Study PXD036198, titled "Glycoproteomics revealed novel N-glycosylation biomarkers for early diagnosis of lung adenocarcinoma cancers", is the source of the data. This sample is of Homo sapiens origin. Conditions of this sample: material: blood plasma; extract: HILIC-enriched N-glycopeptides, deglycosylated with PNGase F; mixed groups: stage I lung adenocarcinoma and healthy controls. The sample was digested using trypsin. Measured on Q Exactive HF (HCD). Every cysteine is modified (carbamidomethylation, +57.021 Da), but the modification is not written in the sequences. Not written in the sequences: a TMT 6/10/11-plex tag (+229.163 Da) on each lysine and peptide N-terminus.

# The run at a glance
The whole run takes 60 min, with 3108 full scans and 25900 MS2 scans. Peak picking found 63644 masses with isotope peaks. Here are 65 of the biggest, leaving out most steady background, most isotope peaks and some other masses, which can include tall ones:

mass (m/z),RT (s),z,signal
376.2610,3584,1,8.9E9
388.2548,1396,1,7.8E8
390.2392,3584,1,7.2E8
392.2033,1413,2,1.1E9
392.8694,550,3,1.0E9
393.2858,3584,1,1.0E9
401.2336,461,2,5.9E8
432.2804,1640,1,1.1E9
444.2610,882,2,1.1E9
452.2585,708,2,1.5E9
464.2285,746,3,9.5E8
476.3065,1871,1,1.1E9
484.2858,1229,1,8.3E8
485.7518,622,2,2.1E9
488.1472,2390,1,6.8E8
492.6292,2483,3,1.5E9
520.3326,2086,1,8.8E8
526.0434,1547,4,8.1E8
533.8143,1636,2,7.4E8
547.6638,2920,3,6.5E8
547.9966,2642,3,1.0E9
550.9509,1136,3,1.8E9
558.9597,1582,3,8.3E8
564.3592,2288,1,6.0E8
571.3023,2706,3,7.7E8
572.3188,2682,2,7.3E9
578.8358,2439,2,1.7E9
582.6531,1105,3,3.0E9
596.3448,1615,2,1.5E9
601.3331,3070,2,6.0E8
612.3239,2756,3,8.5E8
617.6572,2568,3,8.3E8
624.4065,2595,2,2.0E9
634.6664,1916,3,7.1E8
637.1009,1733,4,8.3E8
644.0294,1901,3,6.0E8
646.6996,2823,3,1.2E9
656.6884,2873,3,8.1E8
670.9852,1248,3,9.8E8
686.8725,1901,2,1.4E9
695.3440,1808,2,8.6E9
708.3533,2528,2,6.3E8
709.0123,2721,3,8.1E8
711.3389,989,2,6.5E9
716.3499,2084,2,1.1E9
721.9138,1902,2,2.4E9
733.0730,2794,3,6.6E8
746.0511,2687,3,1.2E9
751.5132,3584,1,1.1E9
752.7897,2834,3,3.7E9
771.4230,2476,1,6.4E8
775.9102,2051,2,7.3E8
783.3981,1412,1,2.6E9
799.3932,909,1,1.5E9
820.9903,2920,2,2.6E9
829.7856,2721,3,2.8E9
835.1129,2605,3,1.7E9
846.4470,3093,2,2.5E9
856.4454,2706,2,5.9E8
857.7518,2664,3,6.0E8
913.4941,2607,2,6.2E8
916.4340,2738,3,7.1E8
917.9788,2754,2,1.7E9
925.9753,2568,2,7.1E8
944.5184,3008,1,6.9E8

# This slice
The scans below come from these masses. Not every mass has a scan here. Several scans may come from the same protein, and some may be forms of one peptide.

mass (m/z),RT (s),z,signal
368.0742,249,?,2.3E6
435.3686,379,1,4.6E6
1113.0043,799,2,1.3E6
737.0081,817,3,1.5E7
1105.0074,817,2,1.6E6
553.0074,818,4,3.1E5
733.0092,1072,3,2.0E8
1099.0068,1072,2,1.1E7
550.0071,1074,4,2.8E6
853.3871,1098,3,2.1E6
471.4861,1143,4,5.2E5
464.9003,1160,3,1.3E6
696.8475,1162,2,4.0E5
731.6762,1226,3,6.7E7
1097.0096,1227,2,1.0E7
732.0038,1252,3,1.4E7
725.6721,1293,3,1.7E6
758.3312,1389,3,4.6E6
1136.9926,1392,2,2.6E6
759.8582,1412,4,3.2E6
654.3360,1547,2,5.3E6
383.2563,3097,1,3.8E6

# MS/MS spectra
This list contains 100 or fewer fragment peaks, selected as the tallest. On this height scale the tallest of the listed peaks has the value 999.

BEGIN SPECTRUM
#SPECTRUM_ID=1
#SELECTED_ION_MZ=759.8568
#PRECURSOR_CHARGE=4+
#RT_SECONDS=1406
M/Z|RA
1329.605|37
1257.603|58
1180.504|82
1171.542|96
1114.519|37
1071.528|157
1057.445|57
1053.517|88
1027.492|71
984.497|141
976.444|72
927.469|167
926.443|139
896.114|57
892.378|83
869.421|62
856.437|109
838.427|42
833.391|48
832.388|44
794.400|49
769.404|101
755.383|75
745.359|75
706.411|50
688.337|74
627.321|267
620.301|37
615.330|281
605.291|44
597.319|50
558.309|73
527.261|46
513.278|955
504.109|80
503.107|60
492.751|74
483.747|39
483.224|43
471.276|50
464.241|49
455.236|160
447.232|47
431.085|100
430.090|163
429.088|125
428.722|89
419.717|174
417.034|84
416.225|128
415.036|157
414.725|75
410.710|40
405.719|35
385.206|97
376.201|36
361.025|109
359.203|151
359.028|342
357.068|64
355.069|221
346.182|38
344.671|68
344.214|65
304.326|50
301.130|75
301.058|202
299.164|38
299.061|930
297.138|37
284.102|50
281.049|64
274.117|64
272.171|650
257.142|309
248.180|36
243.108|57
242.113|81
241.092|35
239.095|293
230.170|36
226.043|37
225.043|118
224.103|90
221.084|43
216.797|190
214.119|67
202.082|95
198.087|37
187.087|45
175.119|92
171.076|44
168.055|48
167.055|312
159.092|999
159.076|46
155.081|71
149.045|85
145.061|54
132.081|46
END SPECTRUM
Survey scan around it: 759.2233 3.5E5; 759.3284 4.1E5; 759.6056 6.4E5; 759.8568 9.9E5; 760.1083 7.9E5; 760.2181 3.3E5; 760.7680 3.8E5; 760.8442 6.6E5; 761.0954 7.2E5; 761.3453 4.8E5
Candidate peptides:
1. GSETESPRNPSSAGSWNSGSSGPGSTGNR 60%
Source protein: Fibrinogen alpha chain (FGA, P02671), if the peptide is right
Marked peaks: Imm-W 159.092 | y1 175.119 | cleaved tag 230.170 | y7++ 344.671 | y3 346.182 | y4 447.232 | y7 688.337 | y8 745.359 | y9 832.388 | y11 976.444

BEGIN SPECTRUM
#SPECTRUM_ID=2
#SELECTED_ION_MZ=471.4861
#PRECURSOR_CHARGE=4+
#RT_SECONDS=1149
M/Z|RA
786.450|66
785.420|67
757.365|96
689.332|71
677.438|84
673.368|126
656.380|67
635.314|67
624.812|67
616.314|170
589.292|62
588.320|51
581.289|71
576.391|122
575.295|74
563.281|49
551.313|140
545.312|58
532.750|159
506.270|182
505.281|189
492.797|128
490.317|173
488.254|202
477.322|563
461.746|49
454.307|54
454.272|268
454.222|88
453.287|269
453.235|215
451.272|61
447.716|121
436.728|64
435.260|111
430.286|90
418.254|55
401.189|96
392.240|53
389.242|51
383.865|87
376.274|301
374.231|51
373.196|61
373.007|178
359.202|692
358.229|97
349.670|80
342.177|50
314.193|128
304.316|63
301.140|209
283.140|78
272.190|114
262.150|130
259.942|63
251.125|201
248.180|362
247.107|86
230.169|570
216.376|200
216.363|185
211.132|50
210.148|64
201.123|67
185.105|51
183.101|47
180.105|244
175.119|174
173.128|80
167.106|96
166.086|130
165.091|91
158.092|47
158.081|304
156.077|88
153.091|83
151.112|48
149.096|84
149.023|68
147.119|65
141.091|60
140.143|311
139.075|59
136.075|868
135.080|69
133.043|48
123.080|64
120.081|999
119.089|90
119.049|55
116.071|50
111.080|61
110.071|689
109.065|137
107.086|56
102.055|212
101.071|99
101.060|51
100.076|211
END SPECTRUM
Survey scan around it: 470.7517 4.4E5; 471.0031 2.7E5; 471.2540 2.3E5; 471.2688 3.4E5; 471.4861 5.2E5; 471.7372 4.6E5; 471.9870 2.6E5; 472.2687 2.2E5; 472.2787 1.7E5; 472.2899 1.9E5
Candidate peptides:
1. ESSSHHP(ox)GIAEFPSR 75%
Source protein: Fibrinogen alpha chain (FGA, P02671), if the peptide is right
Marked peaks: Imm-E 102.055 | Imm-H 110.071 | Imm-F 120.081 | y1-NH3 158.092 | y1 175.119 | y3++ 180.105 | cleaved tag 230.169 | y2 262.150 | y3-NH3 342.177 | y3 359.202 | b6++ 447.716 | a3 505.281 | y4 506.270 | b8++ 532.750 | b9++ 589.292 | b10++ 624.812 | y5 635.314 | b11++ 689.332 | b5 757.365

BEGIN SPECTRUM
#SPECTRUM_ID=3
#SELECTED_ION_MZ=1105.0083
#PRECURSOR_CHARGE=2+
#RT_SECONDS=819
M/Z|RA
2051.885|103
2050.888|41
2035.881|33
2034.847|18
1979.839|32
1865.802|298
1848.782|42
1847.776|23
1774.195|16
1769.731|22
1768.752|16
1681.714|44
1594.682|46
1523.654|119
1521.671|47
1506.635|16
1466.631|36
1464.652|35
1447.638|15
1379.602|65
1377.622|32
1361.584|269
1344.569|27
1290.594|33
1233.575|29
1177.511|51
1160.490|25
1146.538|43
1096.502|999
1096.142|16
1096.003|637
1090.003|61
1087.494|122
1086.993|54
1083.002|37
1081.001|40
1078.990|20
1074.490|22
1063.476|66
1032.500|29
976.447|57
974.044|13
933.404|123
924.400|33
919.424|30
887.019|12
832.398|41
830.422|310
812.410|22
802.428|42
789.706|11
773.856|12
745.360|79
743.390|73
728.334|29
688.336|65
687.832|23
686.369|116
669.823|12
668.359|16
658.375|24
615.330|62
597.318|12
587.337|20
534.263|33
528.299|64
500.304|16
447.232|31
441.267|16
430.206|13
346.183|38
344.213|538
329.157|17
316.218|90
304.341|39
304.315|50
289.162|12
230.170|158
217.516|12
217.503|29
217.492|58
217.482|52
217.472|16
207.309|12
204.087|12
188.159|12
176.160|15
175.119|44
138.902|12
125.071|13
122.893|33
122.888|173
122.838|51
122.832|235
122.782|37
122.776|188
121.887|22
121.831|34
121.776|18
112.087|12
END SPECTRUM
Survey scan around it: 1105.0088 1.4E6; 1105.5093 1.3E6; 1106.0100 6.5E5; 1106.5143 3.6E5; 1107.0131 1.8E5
Candidate peptides:
1. NPSSAGSW(ox)NSGSSGPGSTGNR 90%
Source protein: Fibrinogen alpha chain (FGA, P02671)
Marked peaks: Imm-R-NH3 112.087 | y1 175.119 | cleaved tag 230.170 | y2 289.162 | a1 316.218 | y3-NH3 329.157 | b1 344.213 | y3 346.183 | y4-NH3 430.206 | b2 441.267 | y4 447.232 | a3 500.304 | b3 528.299 | y5 534.263 | a4 587.337 | b4-H2O 597.318 | b4 615.330 | a5 658.375 | b5-H2O 668.359 | b5 686.369 | y7 688.336 | y8-NH3 728.334 | b6 743.390 | y8 745.360 | a7 802.428 | b7-H2O 812.410 | b7 830.422 | y9 832.398 | y10 919.424 | y20-H2O++ 924.400 | y20++ 933.404 | y11 976.447 | b8 1032.500 | y12 1063.476 | precursor-H2O++ 1096.003 | precursor-NH3++ 1096.502 | b9 1146.538 | y13-NH3 1160.490 | y13 1177.511 | b10 1233.575 | b11 1290.594 | y14-H2O 1361.584 | b12 1377.622 | y14 1379.602 | b13-NH3 1447.638 | b13 1464.652 | y15 1466.631 | b14 1521.671 | y16 1523.654 | y17 1594.682 | y18 1681.714 | y19 1768.752 | y20-NH3 1848.782 | y20 1865.802

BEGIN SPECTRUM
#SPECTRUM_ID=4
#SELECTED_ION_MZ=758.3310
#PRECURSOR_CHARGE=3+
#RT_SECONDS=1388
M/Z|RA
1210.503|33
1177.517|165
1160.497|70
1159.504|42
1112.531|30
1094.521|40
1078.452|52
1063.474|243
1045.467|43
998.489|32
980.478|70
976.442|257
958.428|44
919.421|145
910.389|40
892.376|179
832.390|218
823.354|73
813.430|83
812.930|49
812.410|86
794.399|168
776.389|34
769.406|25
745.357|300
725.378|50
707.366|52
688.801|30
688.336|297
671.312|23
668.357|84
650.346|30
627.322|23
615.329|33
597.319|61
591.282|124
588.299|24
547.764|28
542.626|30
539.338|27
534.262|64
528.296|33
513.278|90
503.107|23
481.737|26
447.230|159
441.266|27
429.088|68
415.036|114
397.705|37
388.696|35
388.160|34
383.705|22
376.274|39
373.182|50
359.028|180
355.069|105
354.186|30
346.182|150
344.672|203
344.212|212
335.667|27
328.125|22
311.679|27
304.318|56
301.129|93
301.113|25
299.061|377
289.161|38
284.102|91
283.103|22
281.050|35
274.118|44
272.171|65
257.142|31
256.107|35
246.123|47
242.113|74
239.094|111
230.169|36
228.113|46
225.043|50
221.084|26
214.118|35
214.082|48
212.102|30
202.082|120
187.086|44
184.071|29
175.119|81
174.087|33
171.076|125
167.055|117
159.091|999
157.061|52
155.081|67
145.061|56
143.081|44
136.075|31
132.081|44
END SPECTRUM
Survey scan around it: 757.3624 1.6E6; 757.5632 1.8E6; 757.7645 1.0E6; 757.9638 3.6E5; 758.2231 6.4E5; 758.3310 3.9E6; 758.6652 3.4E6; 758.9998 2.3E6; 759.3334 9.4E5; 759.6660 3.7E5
Relative to scan 3, the neutral mass is about 63.97 Da heavier. Recurring here: that scan's y5, y7, y8, y9, y10, y11, y12 and y13. Shifted by that mass: scan 3's b9 to 1210.503.
Candidate peptides:
1. NPSS(ph)AGSWNSGSSGPGSTGNR 85%
Source protein: Fibrinogen alpha chain (FGA, P02671)
Marked peaks: GS internal 145.061 | GP internal 155.081 | Imm-W 159.091 | NS-CO internal 174.087 | y1 175.119 | NS-H2O internal 184.071 | NS internal 202.082 | GPG internal 212.102 | cleaved tag 230.169 | SGP internal 242.113 | SW-CO internal 246.123 | SW-H2O internal 256.107 | SW internal 274.118 | y2 289.161 | WN internal 301.129 | y7-H2O++ 335.667 | b1 344.212 | y7++ 344.672 | y3 346.182 | y8++ 373.182 | SWN internal 388.160 | b2 441.266 | y4 447.230 | b3 528.296 | y5 534.262 | y6 591.282 | b4-H3PO4 597.319 | b5-H3PO4 668.357 | y7-NH3 671.312 | y7 688.336 | b6-H3PO4 725.378 | y8 745.357 | b7-H3PO4 812.410 | b6 823.354 | y9 832.390 | b7-H2O 892.376 | b7 910.389 | y10 919.421 | y11-H2O 958.428 | y11 976.442 | b8-H3PO4 998.489 | y12-H2O 1045.467 | y12 1063.474 | b8-H2O 1078.452 | b9-H3PO4 1112.531 | y13-H2O 1159.504 | y13-NH3 1160.497 | y13 1177.517 | b9 1210.503

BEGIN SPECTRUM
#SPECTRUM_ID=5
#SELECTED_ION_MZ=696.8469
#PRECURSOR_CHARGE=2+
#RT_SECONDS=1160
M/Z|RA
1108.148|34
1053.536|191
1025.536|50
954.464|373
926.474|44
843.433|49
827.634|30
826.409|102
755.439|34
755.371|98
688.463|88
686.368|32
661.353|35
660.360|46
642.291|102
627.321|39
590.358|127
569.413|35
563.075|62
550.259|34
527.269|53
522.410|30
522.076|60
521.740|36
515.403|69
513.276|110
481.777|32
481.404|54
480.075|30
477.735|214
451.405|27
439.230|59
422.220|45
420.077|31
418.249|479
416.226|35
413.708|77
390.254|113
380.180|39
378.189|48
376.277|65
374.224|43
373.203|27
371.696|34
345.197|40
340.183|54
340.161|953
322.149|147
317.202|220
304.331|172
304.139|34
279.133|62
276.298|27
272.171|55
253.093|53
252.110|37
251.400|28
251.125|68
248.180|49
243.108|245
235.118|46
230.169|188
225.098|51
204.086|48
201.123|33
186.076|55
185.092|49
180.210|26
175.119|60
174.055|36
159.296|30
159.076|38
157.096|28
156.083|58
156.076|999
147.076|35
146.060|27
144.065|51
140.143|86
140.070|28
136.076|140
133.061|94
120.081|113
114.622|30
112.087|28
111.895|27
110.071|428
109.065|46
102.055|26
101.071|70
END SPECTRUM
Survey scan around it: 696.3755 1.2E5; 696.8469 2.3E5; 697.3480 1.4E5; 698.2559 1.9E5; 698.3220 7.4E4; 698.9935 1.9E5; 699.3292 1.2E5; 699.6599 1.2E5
Candidate peptides:
1. DCHLAQVPSH 99%
Source protein: Serotransferrin (TF, P02787)
Marked peaks: Imm-Q 101.071 | Imm-H 110.071 | y1 156.076 | PS-CO internal 157.096 | PS internal 185.092 | y2-H2O 225.098 | cleaved tag 230.169 | y2 243.108 | a1 317.202 | y3-H2O 322.149 | y3 340.161 | b1 345.197 | b5++ 413.708 | y4 439.230 | b6++ 477.735 | b7++ 527.269 | y5-NH3 550.259 | b3 642.291 | b4 755.371 | b5 826.409 | a6 926.474 | b6 954.464 | a7 1025.536 | b7 1053.536

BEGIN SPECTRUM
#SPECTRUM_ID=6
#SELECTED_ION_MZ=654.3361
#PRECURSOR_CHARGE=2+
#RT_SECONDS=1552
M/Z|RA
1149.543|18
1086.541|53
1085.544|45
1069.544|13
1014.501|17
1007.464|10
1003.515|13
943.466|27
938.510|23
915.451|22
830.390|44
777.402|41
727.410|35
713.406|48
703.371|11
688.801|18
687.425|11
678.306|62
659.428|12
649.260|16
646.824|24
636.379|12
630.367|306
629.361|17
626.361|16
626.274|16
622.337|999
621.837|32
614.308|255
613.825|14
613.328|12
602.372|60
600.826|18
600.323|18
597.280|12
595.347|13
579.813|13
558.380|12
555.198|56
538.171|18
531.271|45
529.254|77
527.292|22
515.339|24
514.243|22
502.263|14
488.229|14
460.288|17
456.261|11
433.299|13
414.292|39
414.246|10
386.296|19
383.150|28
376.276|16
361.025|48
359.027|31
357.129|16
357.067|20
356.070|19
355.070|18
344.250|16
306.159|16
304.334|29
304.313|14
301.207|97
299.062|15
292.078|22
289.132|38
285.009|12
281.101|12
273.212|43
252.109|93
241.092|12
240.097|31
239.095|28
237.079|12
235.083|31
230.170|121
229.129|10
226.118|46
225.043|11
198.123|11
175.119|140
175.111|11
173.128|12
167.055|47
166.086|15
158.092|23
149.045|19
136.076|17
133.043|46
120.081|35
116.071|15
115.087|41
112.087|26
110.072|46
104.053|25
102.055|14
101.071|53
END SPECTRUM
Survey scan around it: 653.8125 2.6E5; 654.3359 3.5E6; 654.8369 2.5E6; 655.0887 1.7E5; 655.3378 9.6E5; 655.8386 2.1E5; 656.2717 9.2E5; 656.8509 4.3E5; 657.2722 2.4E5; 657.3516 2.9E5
Candidate peptides:
1. ALTDM(ox)PQMR 99%
Source protein: Fibrinogen alpha chain (FGA, P02671)
Marked peaks: Imm-Q 101.071 | Imm-M 104.053 | Imm-R-NH3 112.087 | y1-NH3 158.092 | y1 175.119 | cleaved tag 230.170 | a1 273.212 | y2-NH3 289.132 | b1 301.207 | y2 306.159 | a2 386.296 | b2 414.292 | y4-NH3 514.243 | b3 515.339 | y4 531.271 | a4 602.372 | y5-CH4SO 614.308 | precursor-CH4SO++ 622.337 | b4 630.367 | y5 678.306 | b5-CH4SO 713.406 | b5 777.402 | b7-CH4SO 938.510 | y8-CH4SO 943.466 | y8 1007.464

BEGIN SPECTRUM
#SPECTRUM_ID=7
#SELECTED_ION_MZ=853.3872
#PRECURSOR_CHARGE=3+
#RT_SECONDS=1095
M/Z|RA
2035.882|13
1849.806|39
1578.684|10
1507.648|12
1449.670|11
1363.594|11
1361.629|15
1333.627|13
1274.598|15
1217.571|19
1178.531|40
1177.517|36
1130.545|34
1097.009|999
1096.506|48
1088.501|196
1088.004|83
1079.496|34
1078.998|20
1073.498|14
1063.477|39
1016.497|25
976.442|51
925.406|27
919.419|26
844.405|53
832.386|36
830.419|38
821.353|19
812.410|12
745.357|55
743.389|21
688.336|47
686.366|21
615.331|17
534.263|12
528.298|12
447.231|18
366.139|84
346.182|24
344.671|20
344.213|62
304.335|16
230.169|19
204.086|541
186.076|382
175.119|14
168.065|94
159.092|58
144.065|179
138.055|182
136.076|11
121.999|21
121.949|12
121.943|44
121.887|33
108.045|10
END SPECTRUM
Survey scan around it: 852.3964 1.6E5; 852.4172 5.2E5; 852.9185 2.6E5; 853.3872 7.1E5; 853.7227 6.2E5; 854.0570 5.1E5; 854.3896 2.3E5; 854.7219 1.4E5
Candidate peptides:
1. NPSSAGSWNSGSSGPGSTGNR with O-linked sugar of composition HexNAc1Hex1 (+365.132 Da); the site is not settled 90%
Source protein: Fibrinogen alpha chain (FGA, P02671)
Marked peaks: oxonium HexNAc fragment 138.055 | oxonium HexNAc fragment 144.065 | Imm-W 159.092 | oxonium HexNAc-2H2O 168.065 | y1 175.119 | oxonium HexNAc-H2O 186.076 | oxonium HexNAc 204.086 | cleaved tag 230.169 | b1 344.213 | y7++ 344.671 | y3 346.182 | oxonium HexHexNAc 366.139 | y4 447.231 | b3 528.298 | y5 534.263 | b4 615.331 | b5 686.366 | y7 688.336 | b6 743.389 | y8 745.357 | b7-H2O 812.410 | b7 830.419 | y9 832.386 | y10 919.419 | y20++ 925.406 | y11 976.442 | b8 1016.497 | y12 1063.477 | Y0++ 1097.009 | b9 1130.545 | y13 1177.517 | b10 1217.571 | b11 1274.598 | a12 1333.627 | b12 1361.629 | y14 1363.594 | y16 1507.648 | y17 1578.684 | y20 1849.806

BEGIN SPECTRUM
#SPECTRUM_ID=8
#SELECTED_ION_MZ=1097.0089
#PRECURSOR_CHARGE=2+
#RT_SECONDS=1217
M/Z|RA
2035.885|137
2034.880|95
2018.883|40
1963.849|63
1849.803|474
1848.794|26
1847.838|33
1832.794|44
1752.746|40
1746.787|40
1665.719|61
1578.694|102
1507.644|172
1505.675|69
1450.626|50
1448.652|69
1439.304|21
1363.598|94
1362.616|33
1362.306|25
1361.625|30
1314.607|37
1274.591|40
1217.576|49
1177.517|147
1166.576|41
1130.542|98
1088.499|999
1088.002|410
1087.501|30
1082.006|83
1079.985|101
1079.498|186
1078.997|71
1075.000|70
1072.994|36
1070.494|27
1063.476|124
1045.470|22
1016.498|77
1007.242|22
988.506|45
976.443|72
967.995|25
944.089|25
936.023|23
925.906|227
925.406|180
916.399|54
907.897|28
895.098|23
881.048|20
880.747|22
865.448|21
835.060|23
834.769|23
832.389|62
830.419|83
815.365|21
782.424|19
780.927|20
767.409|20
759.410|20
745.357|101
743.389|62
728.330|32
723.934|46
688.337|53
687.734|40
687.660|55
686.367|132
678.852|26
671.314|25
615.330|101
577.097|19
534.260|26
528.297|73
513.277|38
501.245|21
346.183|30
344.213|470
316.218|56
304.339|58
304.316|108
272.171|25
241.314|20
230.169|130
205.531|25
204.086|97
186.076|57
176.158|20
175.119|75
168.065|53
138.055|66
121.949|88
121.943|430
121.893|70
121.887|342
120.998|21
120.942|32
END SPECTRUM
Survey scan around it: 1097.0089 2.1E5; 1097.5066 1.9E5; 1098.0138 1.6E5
Against scan 3, this peptide measures about 16.00 Da lighter. Recurring here: that scan's y3, y5, y7, y8, y9, y11, y12 and y13. Moved by the same mass: that scan's b8 to 1016.498, b9 to 1130.542, b10 to 1217.576, b11 to 1274.591, b12 to 1361.625.
Candidate peptides:
1. NPSSAGSWNSGSSGPGSTGNR 99%
Source protein: Fibrinogen alpha chain (FGA, P02671)
Marked peaks: y1 175.119 | cleaved tag 230.169 | a1 316.218 | b1 344.213 | y3 346.183 | b3 528.297 | y5 534.260 | b4 615.330 | y7-NH3 671.314 | b5 686.367 | y7 688.337 | y8-NH3 728.330 | b6 743.389 | y8 745.357 | y9-NH3 815.365 | b7 830.419 | y9 832.389 | y20-H2O++ 916.399 | y20++ 925.406 | y20++ isotope 925.906 | y11 976.443 | a8 988.506 | b8 1016.498 | y12-H2O 1045.470 | y12 1063.476 | precursor-H2O++ 1088.002 | precursor-NH3++ 1088.499 | b9 1130.542 | y13 1177.517 | b10 1217.576 | b11 1274.591 | b12 1361.625 | y14 1363.598 | b13 1448.652 | y15 1450.626 | b14 1505.675 | y16 1507.644 | y17 1578.694 | y18 1665.719 | b17 1746.787 | y19 1752.746 | b18 1847.838 | y20 1849.803 | b20 2018.883

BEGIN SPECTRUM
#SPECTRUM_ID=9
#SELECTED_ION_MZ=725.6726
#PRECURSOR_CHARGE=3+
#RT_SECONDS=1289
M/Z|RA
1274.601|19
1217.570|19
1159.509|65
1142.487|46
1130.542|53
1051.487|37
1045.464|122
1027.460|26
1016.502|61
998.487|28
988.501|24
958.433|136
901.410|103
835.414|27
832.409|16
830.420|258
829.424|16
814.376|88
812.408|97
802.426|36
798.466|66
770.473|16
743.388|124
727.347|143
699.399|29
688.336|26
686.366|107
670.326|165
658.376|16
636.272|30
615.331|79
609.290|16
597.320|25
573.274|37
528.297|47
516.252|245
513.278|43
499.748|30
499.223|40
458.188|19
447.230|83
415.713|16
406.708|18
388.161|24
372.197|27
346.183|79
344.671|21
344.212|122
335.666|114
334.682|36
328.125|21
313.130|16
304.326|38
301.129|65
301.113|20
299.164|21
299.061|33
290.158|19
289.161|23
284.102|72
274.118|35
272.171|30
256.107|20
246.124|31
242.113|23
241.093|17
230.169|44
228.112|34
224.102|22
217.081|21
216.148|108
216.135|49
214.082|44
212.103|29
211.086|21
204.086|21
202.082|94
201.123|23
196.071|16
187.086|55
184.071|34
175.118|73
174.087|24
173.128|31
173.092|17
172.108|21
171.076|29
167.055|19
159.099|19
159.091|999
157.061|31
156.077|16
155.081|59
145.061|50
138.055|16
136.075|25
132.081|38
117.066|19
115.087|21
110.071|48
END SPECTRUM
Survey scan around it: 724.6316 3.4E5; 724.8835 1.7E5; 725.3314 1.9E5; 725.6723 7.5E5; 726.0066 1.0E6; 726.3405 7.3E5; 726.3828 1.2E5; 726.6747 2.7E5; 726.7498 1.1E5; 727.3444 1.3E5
Candidate peptides: no reliable match

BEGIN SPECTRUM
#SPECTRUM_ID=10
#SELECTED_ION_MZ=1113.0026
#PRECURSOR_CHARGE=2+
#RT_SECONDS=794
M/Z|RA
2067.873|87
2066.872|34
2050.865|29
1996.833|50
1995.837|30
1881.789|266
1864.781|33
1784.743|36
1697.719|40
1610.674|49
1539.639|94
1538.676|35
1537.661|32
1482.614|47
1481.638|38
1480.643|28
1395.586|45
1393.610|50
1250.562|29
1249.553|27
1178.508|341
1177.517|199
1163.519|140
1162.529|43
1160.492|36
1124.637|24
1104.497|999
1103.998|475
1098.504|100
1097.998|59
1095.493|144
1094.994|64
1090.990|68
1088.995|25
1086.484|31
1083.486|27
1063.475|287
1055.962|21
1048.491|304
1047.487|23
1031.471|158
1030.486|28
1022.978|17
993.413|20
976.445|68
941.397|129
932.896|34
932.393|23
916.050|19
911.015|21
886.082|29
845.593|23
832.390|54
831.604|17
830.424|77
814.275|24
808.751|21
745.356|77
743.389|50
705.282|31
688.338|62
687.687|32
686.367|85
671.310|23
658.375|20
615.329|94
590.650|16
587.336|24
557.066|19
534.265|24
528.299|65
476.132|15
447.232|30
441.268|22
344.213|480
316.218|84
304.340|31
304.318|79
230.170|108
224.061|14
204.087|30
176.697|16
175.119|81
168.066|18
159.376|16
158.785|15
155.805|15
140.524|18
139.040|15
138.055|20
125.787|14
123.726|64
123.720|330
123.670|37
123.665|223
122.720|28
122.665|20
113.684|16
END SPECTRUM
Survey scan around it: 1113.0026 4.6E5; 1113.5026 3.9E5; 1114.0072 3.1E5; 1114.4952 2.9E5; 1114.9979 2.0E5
Against scan 8, the neutral mass is about 31.99 Da heavier. The peaks in common include scan 8's y1, y5, y7, y8, y9, y11, y12 and y13. Shifted by that mass: scan 8's b8 to 1048.491, b9 to 1162.529, b10 to 1249.553, b12 to 1393.610, b13 to 1480.643.
Candidate peptides:
1. NPSSAGSW(diox)NSGSSGPGSTGNR 90%
Source protein: Fibrinogen alpha chain (FGA, P02671)
Marked peaks: y1 175.119 | cleaved tag 230.170 | a1 316.218 | b1 344.213 | b2 441.268 | y4 447.232 | b3 528.299 | y5 534.265 | a4 587.336 | b4 615.329 | a5 658.375 | y7-NH3 671.310 | b5 686.367 | y7 688.338 | b6 743.389 | y8 745.356 | b7 830.424 | y9 832.390 | y20-H2O++ 932.393 | y20-NH3++ 932.896 | y20++ 941.397 | y11 976.445 | b8-H2O 1030.486 | b8-NH3 1031.471 | b8 1048.491 | y12 1063.475 | precursor-H2O++ 1103.998 | precursor-NH3++ 1104.497 | y13-NH3 1160.492 | b9 1162.529 | y13 1177.517 | b10 1249.553 | b10 isotope 1250.562 | b12 1393.610 | y14 1395.586 | b13 1480.643 | b13 isotope 1481.638 | y15 1482.614 | b14 1537.661 | b14 isotope 1538.676 | y16 1539.639 | y17 1610.674 | y18 1697.719 | y19 1784.743 | y20-NH3 1864.781 | y20 1881.789 | b20 2050.865

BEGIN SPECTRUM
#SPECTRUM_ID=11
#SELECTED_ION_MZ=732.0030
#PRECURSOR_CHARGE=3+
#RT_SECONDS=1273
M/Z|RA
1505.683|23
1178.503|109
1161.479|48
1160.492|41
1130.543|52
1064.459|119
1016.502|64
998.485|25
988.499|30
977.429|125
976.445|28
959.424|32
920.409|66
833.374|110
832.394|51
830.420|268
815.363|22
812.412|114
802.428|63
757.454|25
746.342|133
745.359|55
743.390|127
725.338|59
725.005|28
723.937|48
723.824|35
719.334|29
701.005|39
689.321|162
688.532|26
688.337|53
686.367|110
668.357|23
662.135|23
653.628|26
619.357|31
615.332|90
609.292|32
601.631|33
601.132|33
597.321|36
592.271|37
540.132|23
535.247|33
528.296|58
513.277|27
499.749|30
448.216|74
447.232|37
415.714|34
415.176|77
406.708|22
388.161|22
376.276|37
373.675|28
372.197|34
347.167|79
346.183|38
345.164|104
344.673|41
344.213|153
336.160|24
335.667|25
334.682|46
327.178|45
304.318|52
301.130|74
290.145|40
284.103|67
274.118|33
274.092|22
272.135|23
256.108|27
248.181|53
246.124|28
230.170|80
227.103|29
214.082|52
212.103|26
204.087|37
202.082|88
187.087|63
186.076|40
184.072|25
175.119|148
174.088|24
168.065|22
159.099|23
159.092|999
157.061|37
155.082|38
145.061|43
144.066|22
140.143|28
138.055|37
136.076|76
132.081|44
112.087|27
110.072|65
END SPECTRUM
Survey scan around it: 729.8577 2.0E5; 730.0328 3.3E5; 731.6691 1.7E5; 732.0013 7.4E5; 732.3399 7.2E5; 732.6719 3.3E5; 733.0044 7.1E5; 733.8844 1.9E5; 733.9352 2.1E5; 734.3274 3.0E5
Compared with scan 8, this peptide measures about 0.98 Da heavier. The peaks in common include scan 8's b4, b5, b6, b7, b8, b9, b14 and y1. Moved by the same mass: scan 8's y3 to 347.167, y5 to 535.247, y7 to 689.321, y8 to 746.342, y9 to 833.374.
Candidate peptides:
1. NPSSAGSWNSGSSGPGSTGN(deam)R 98%
Source protein: Fibrinogen alpha chain (FGA, P02671)
Marked peaks: Imm-R-NH3 112.087 | GS internal 145.061 | GP internal 155.082 | Imm-W 159.092 | y3++ 174.088 | y1 175.119 | NS-H2O internal 184.072 | NS internal 202.082 | GPG internal 212.103 | cleaved tag 230.170 | SW-CO internal 246.124 | SW-H2O internal 256.108 | y2-H2O 272.135 | SW internal 274.118 | y2 290.145 | WN internal 301.130 | y7-H2O++ 336.160 | b1 344.213 | y7++ 345.164 | y3 347.167 | y8++ 373.675 | SWN internal 388.161 | y4 448.216 | b3 528.296 | y5 535.247 | y6 592.271 | b4-H2O 597.321 | b4 615.332 | b5-H2O 668.357 | b5 686.367 | y7 689.321 | b6 743.390 | y8 746.342 | a7 802.428 | b7-H2O 812.412 | y9-H2O 815.363 | b7 830.420 | y9 833.374 | y10 920.409 | y11-H2O 959.424 | y11 977.429 | a8 988.499 | b8-H2O 998.485 | b8 1016.502 | y12 1064.459 | b9 1130.543 | y13-H2O 1160.492 | y13-NH3 1161.479 | y13 1178.503 | b14 1505.683

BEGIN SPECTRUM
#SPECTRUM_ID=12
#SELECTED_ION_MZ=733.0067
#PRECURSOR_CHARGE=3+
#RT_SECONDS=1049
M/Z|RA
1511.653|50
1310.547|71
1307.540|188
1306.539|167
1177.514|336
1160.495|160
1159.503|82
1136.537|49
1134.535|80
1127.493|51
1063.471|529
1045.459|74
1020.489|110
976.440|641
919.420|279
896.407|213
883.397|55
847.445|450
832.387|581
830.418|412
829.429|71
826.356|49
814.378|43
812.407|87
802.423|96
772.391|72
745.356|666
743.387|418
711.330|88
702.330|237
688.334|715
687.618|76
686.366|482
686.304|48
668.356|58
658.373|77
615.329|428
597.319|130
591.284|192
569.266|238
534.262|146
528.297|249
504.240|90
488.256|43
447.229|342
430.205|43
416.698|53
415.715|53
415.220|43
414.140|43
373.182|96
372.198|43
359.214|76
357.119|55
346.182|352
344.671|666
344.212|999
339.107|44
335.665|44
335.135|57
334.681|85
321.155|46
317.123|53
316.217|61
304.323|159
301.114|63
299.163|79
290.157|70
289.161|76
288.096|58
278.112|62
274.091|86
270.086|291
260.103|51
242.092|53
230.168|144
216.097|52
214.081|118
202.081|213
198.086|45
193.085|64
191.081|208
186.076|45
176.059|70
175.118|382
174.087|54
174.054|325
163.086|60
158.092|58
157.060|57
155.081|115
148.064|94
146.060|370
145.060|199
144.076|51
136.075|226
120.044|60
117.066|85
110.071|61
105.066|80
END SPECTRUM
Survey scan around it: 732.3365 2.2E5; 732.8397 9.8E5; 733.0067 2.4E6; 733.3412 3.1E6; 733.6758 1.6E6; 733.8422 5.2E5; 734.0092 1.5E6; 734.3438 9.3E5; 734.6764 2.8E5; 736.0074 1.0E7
Against scan 8, the neutral mass is about 4.00 Da heavier. Shared peaks include that scan's y3, y5, y7, y8, y9, y11, y12 and y13. Moved by the same mass: scan 8's b8 to 1020.489, b9 to 1134.535, y16 to 1511.653.
Candidate peptides:
1. NPSSAGSW(kyn)NSGSSGPGSTGNR 90%
Source protein: Fibrinogen alpha chain (FGA, P02671)
Marked peaks: GS-CO internal 117.066 | GS internal 145.060 | GP internal 155.081 | y1-NH3 158.092 | NS-CO internal 174.087 | y1 175.118 | SAG-H2O internal 198.086 | NS internal 202.081 | SAG internal 216.097 | cleaved tag 230.168 | SW(kyn)-H2O internal 260.103 | SW(kyn) internal 278.112 | y2 289.161 | a1 316.217 | GSW(kyn)-H2O internal 317.123 | GSW(kyn) internal 335.135 | y7-H2O++ 335.665 | b1 344.212 | y7++ 344.671 | y3 346.182 | y8++ 373.182 | y9++ 416.698 | y4-NH3 430.205 | y4 447.229 | b3 528.297 | y5 534.262 | y6 591.284 | b4-H2O 597.319 | b4 615.329 | a5 658.373 | b5-H2O 668.356 | b5 686.366 | y7 688.334 | b6 743.387 | y8 745.356 | a7 802.423 | b7-H2O 812.407 | y9-H2O 814.378 | y18-H2O++ 826.356 | b7 830.418 | y9 832.387 | y10 919.420 | y11 976.440 | b8 1020.489 | y12-H2O 1045.459 | y12 1063.471 | b9 1134.535 | y13-H2O 1159.503 | y13-NH3 1160.495 | y13 1177.514 | y16 1511.653

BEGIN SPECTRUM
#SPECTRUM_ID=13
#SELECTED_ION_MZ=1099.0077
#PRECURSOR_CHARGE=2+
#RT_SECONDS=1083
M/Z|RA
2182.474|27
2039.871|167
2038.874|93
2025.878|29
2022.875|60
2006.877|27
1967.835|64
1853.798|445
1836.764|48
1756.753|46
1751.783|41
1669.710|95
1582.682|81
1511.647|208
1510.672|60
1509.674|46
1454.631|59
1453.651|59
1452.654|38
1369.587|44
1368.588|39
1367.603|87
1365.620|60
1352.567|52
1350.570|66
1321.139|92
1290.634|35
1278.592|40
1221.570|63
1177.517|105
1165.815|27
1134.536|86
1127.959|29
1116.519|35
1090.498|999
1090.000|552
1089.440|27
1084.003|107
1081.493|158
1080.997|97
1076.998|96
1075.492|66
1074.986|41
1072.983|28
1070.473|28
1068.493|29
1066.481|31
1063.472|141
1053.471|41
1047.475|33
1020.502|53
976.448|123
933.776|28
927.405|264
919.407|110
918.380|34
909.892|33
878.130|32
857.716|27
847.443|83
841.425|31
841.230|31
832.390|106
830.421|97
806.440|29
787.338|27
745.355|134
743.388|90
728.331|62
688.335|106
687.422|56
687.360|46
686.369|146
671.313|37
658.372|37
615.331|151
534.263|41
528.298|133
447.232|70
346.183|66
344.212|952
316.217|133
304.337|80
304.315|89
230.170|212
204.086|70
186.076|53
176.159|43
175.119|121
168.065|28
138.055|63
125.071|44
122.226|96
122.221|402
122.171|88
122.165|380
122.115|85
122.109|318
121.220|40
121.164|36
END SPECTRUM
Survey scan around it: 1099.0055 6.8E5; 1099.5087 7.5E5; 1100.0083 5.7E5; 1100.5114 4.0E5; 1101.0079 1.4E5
Same neutral mass as scan 12, at another charge. The peaks in common include scan 12's y5, y7, y8, y9, y11, y12, y13 and y16.
Candidate peptides:
1. NPSSAGSW(kyn)NSGSSGPGSTGNR 90%
Source protein: Fibrinogen alpha chain (FGA, P02671)
Marked peaks: y1 175.119 | cleaved tag 230.170 | a1 316.217 | b1 344.212 | y3 346.183 | y4 447.232 | b3 528.298 | y5 534.263 | b4 615.331 | a5 658.372 | y7-NH3 671.313 | b5 686.369 | y7 688.335 | y8-NH3 728.331 | b6 743.388 | y8 745.355 | b7 830.421 | y9 832.390 | y20++ 927.405 | y11 976.448 | b8 1020.502 | y12 1063.472 | precursor-H2O++ 1090.000 | precursor-NH3++ 1090.498 | b9-H2O 1116.519 | b9 1134.536 | y13 1177.517 | b10 1221.570 | b11 1278.592 | y14-NH3 1350.570 | b12 1365.620 | y14 1367.603 | b13 1452.654 | b13 isotope 1453.651 | y15 1454.631 | b14 1509.674 | b14 isotope 1510.672 | y16 1511.647 | y17 1582.682 | y18 1669.710 | y19 1756.753 | y20-NH3 1836.764 | y20 1853.798 | b20 2022.875

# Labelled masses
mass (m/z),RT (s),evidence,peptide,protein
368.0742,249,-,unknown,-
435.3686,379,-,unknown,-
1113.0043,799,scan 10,NPSSAGSW(diox)NSGSSGPGSTGNR,FGA
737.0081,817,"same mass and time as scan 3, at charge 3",NPSSAGSW(ox)NSGSSGPGSTGNR,FGA
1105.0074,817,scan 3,NPSSAGSW(ox)NSGSSGPGSTGNR,FGA
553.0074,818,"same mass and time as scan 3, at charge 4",NPSSAGSW(ox)NSGSSGPGSTGNR,FGA
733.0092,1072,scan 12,NPSSAGSW(kyn)NSGSSGPGSTGNR,FGA
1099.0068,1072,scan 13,NPSSAGSW(kyn)NSGSSGPGSTGNR,FGA
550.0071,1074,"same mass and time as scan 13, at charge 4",NPSSAGSW(kyn)NSGSSGPGSTGNR,FGA
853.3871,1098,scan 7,NPSSAGSWNSGSSGPGSTGNR with O-linked sugar of composition HexNAc1Hex1 (+365.132 Da); the site is not settled,FGA
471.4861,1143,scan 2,ESSSHHP(ox)GIAEFPSR (uncertain),"FGA, if the peptide is right"
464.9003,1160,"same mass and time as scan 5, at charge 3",DCHLAQVPSH,TF
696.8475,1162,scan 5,DCHLAQVPSH,TF
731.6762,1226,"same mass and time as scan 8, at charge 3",NPSSAGSWNSGSSGPGSTGNR,FGA
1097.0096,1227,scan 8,NPSSAGSWNSGSSGPGSTGNR,FGA
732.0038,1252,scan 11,NPSSAGSWNSGSSGPGSTGN(deam)R,FGA
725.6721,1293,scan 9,unknown,-
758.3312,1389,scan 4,NPSS(ph)AGSWNSGSSGPGSTGNR,FGA
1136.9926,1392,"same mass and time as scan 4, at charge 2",NPSS(ph)AGSWNSGSSGPGSTGNR,FGA
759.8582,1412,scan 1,GSETESPRNPSSAGSWNSGSSGPGSTGNR (uncertain),"FGA, if the peptide is right"
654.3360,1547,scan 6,ALTDM(ox)PQMR,FGA
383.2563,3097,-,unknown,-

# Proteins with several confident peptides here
- Scans 3, 4, 6, 7, 8, 10, 11, 12 and 13: 2 peptides of Fibrinogen alpha chain (FGA, P02671). These scans cover residues 250-258 and 288-308 of its 866 residues. Scans 1 and 2 may belong here too.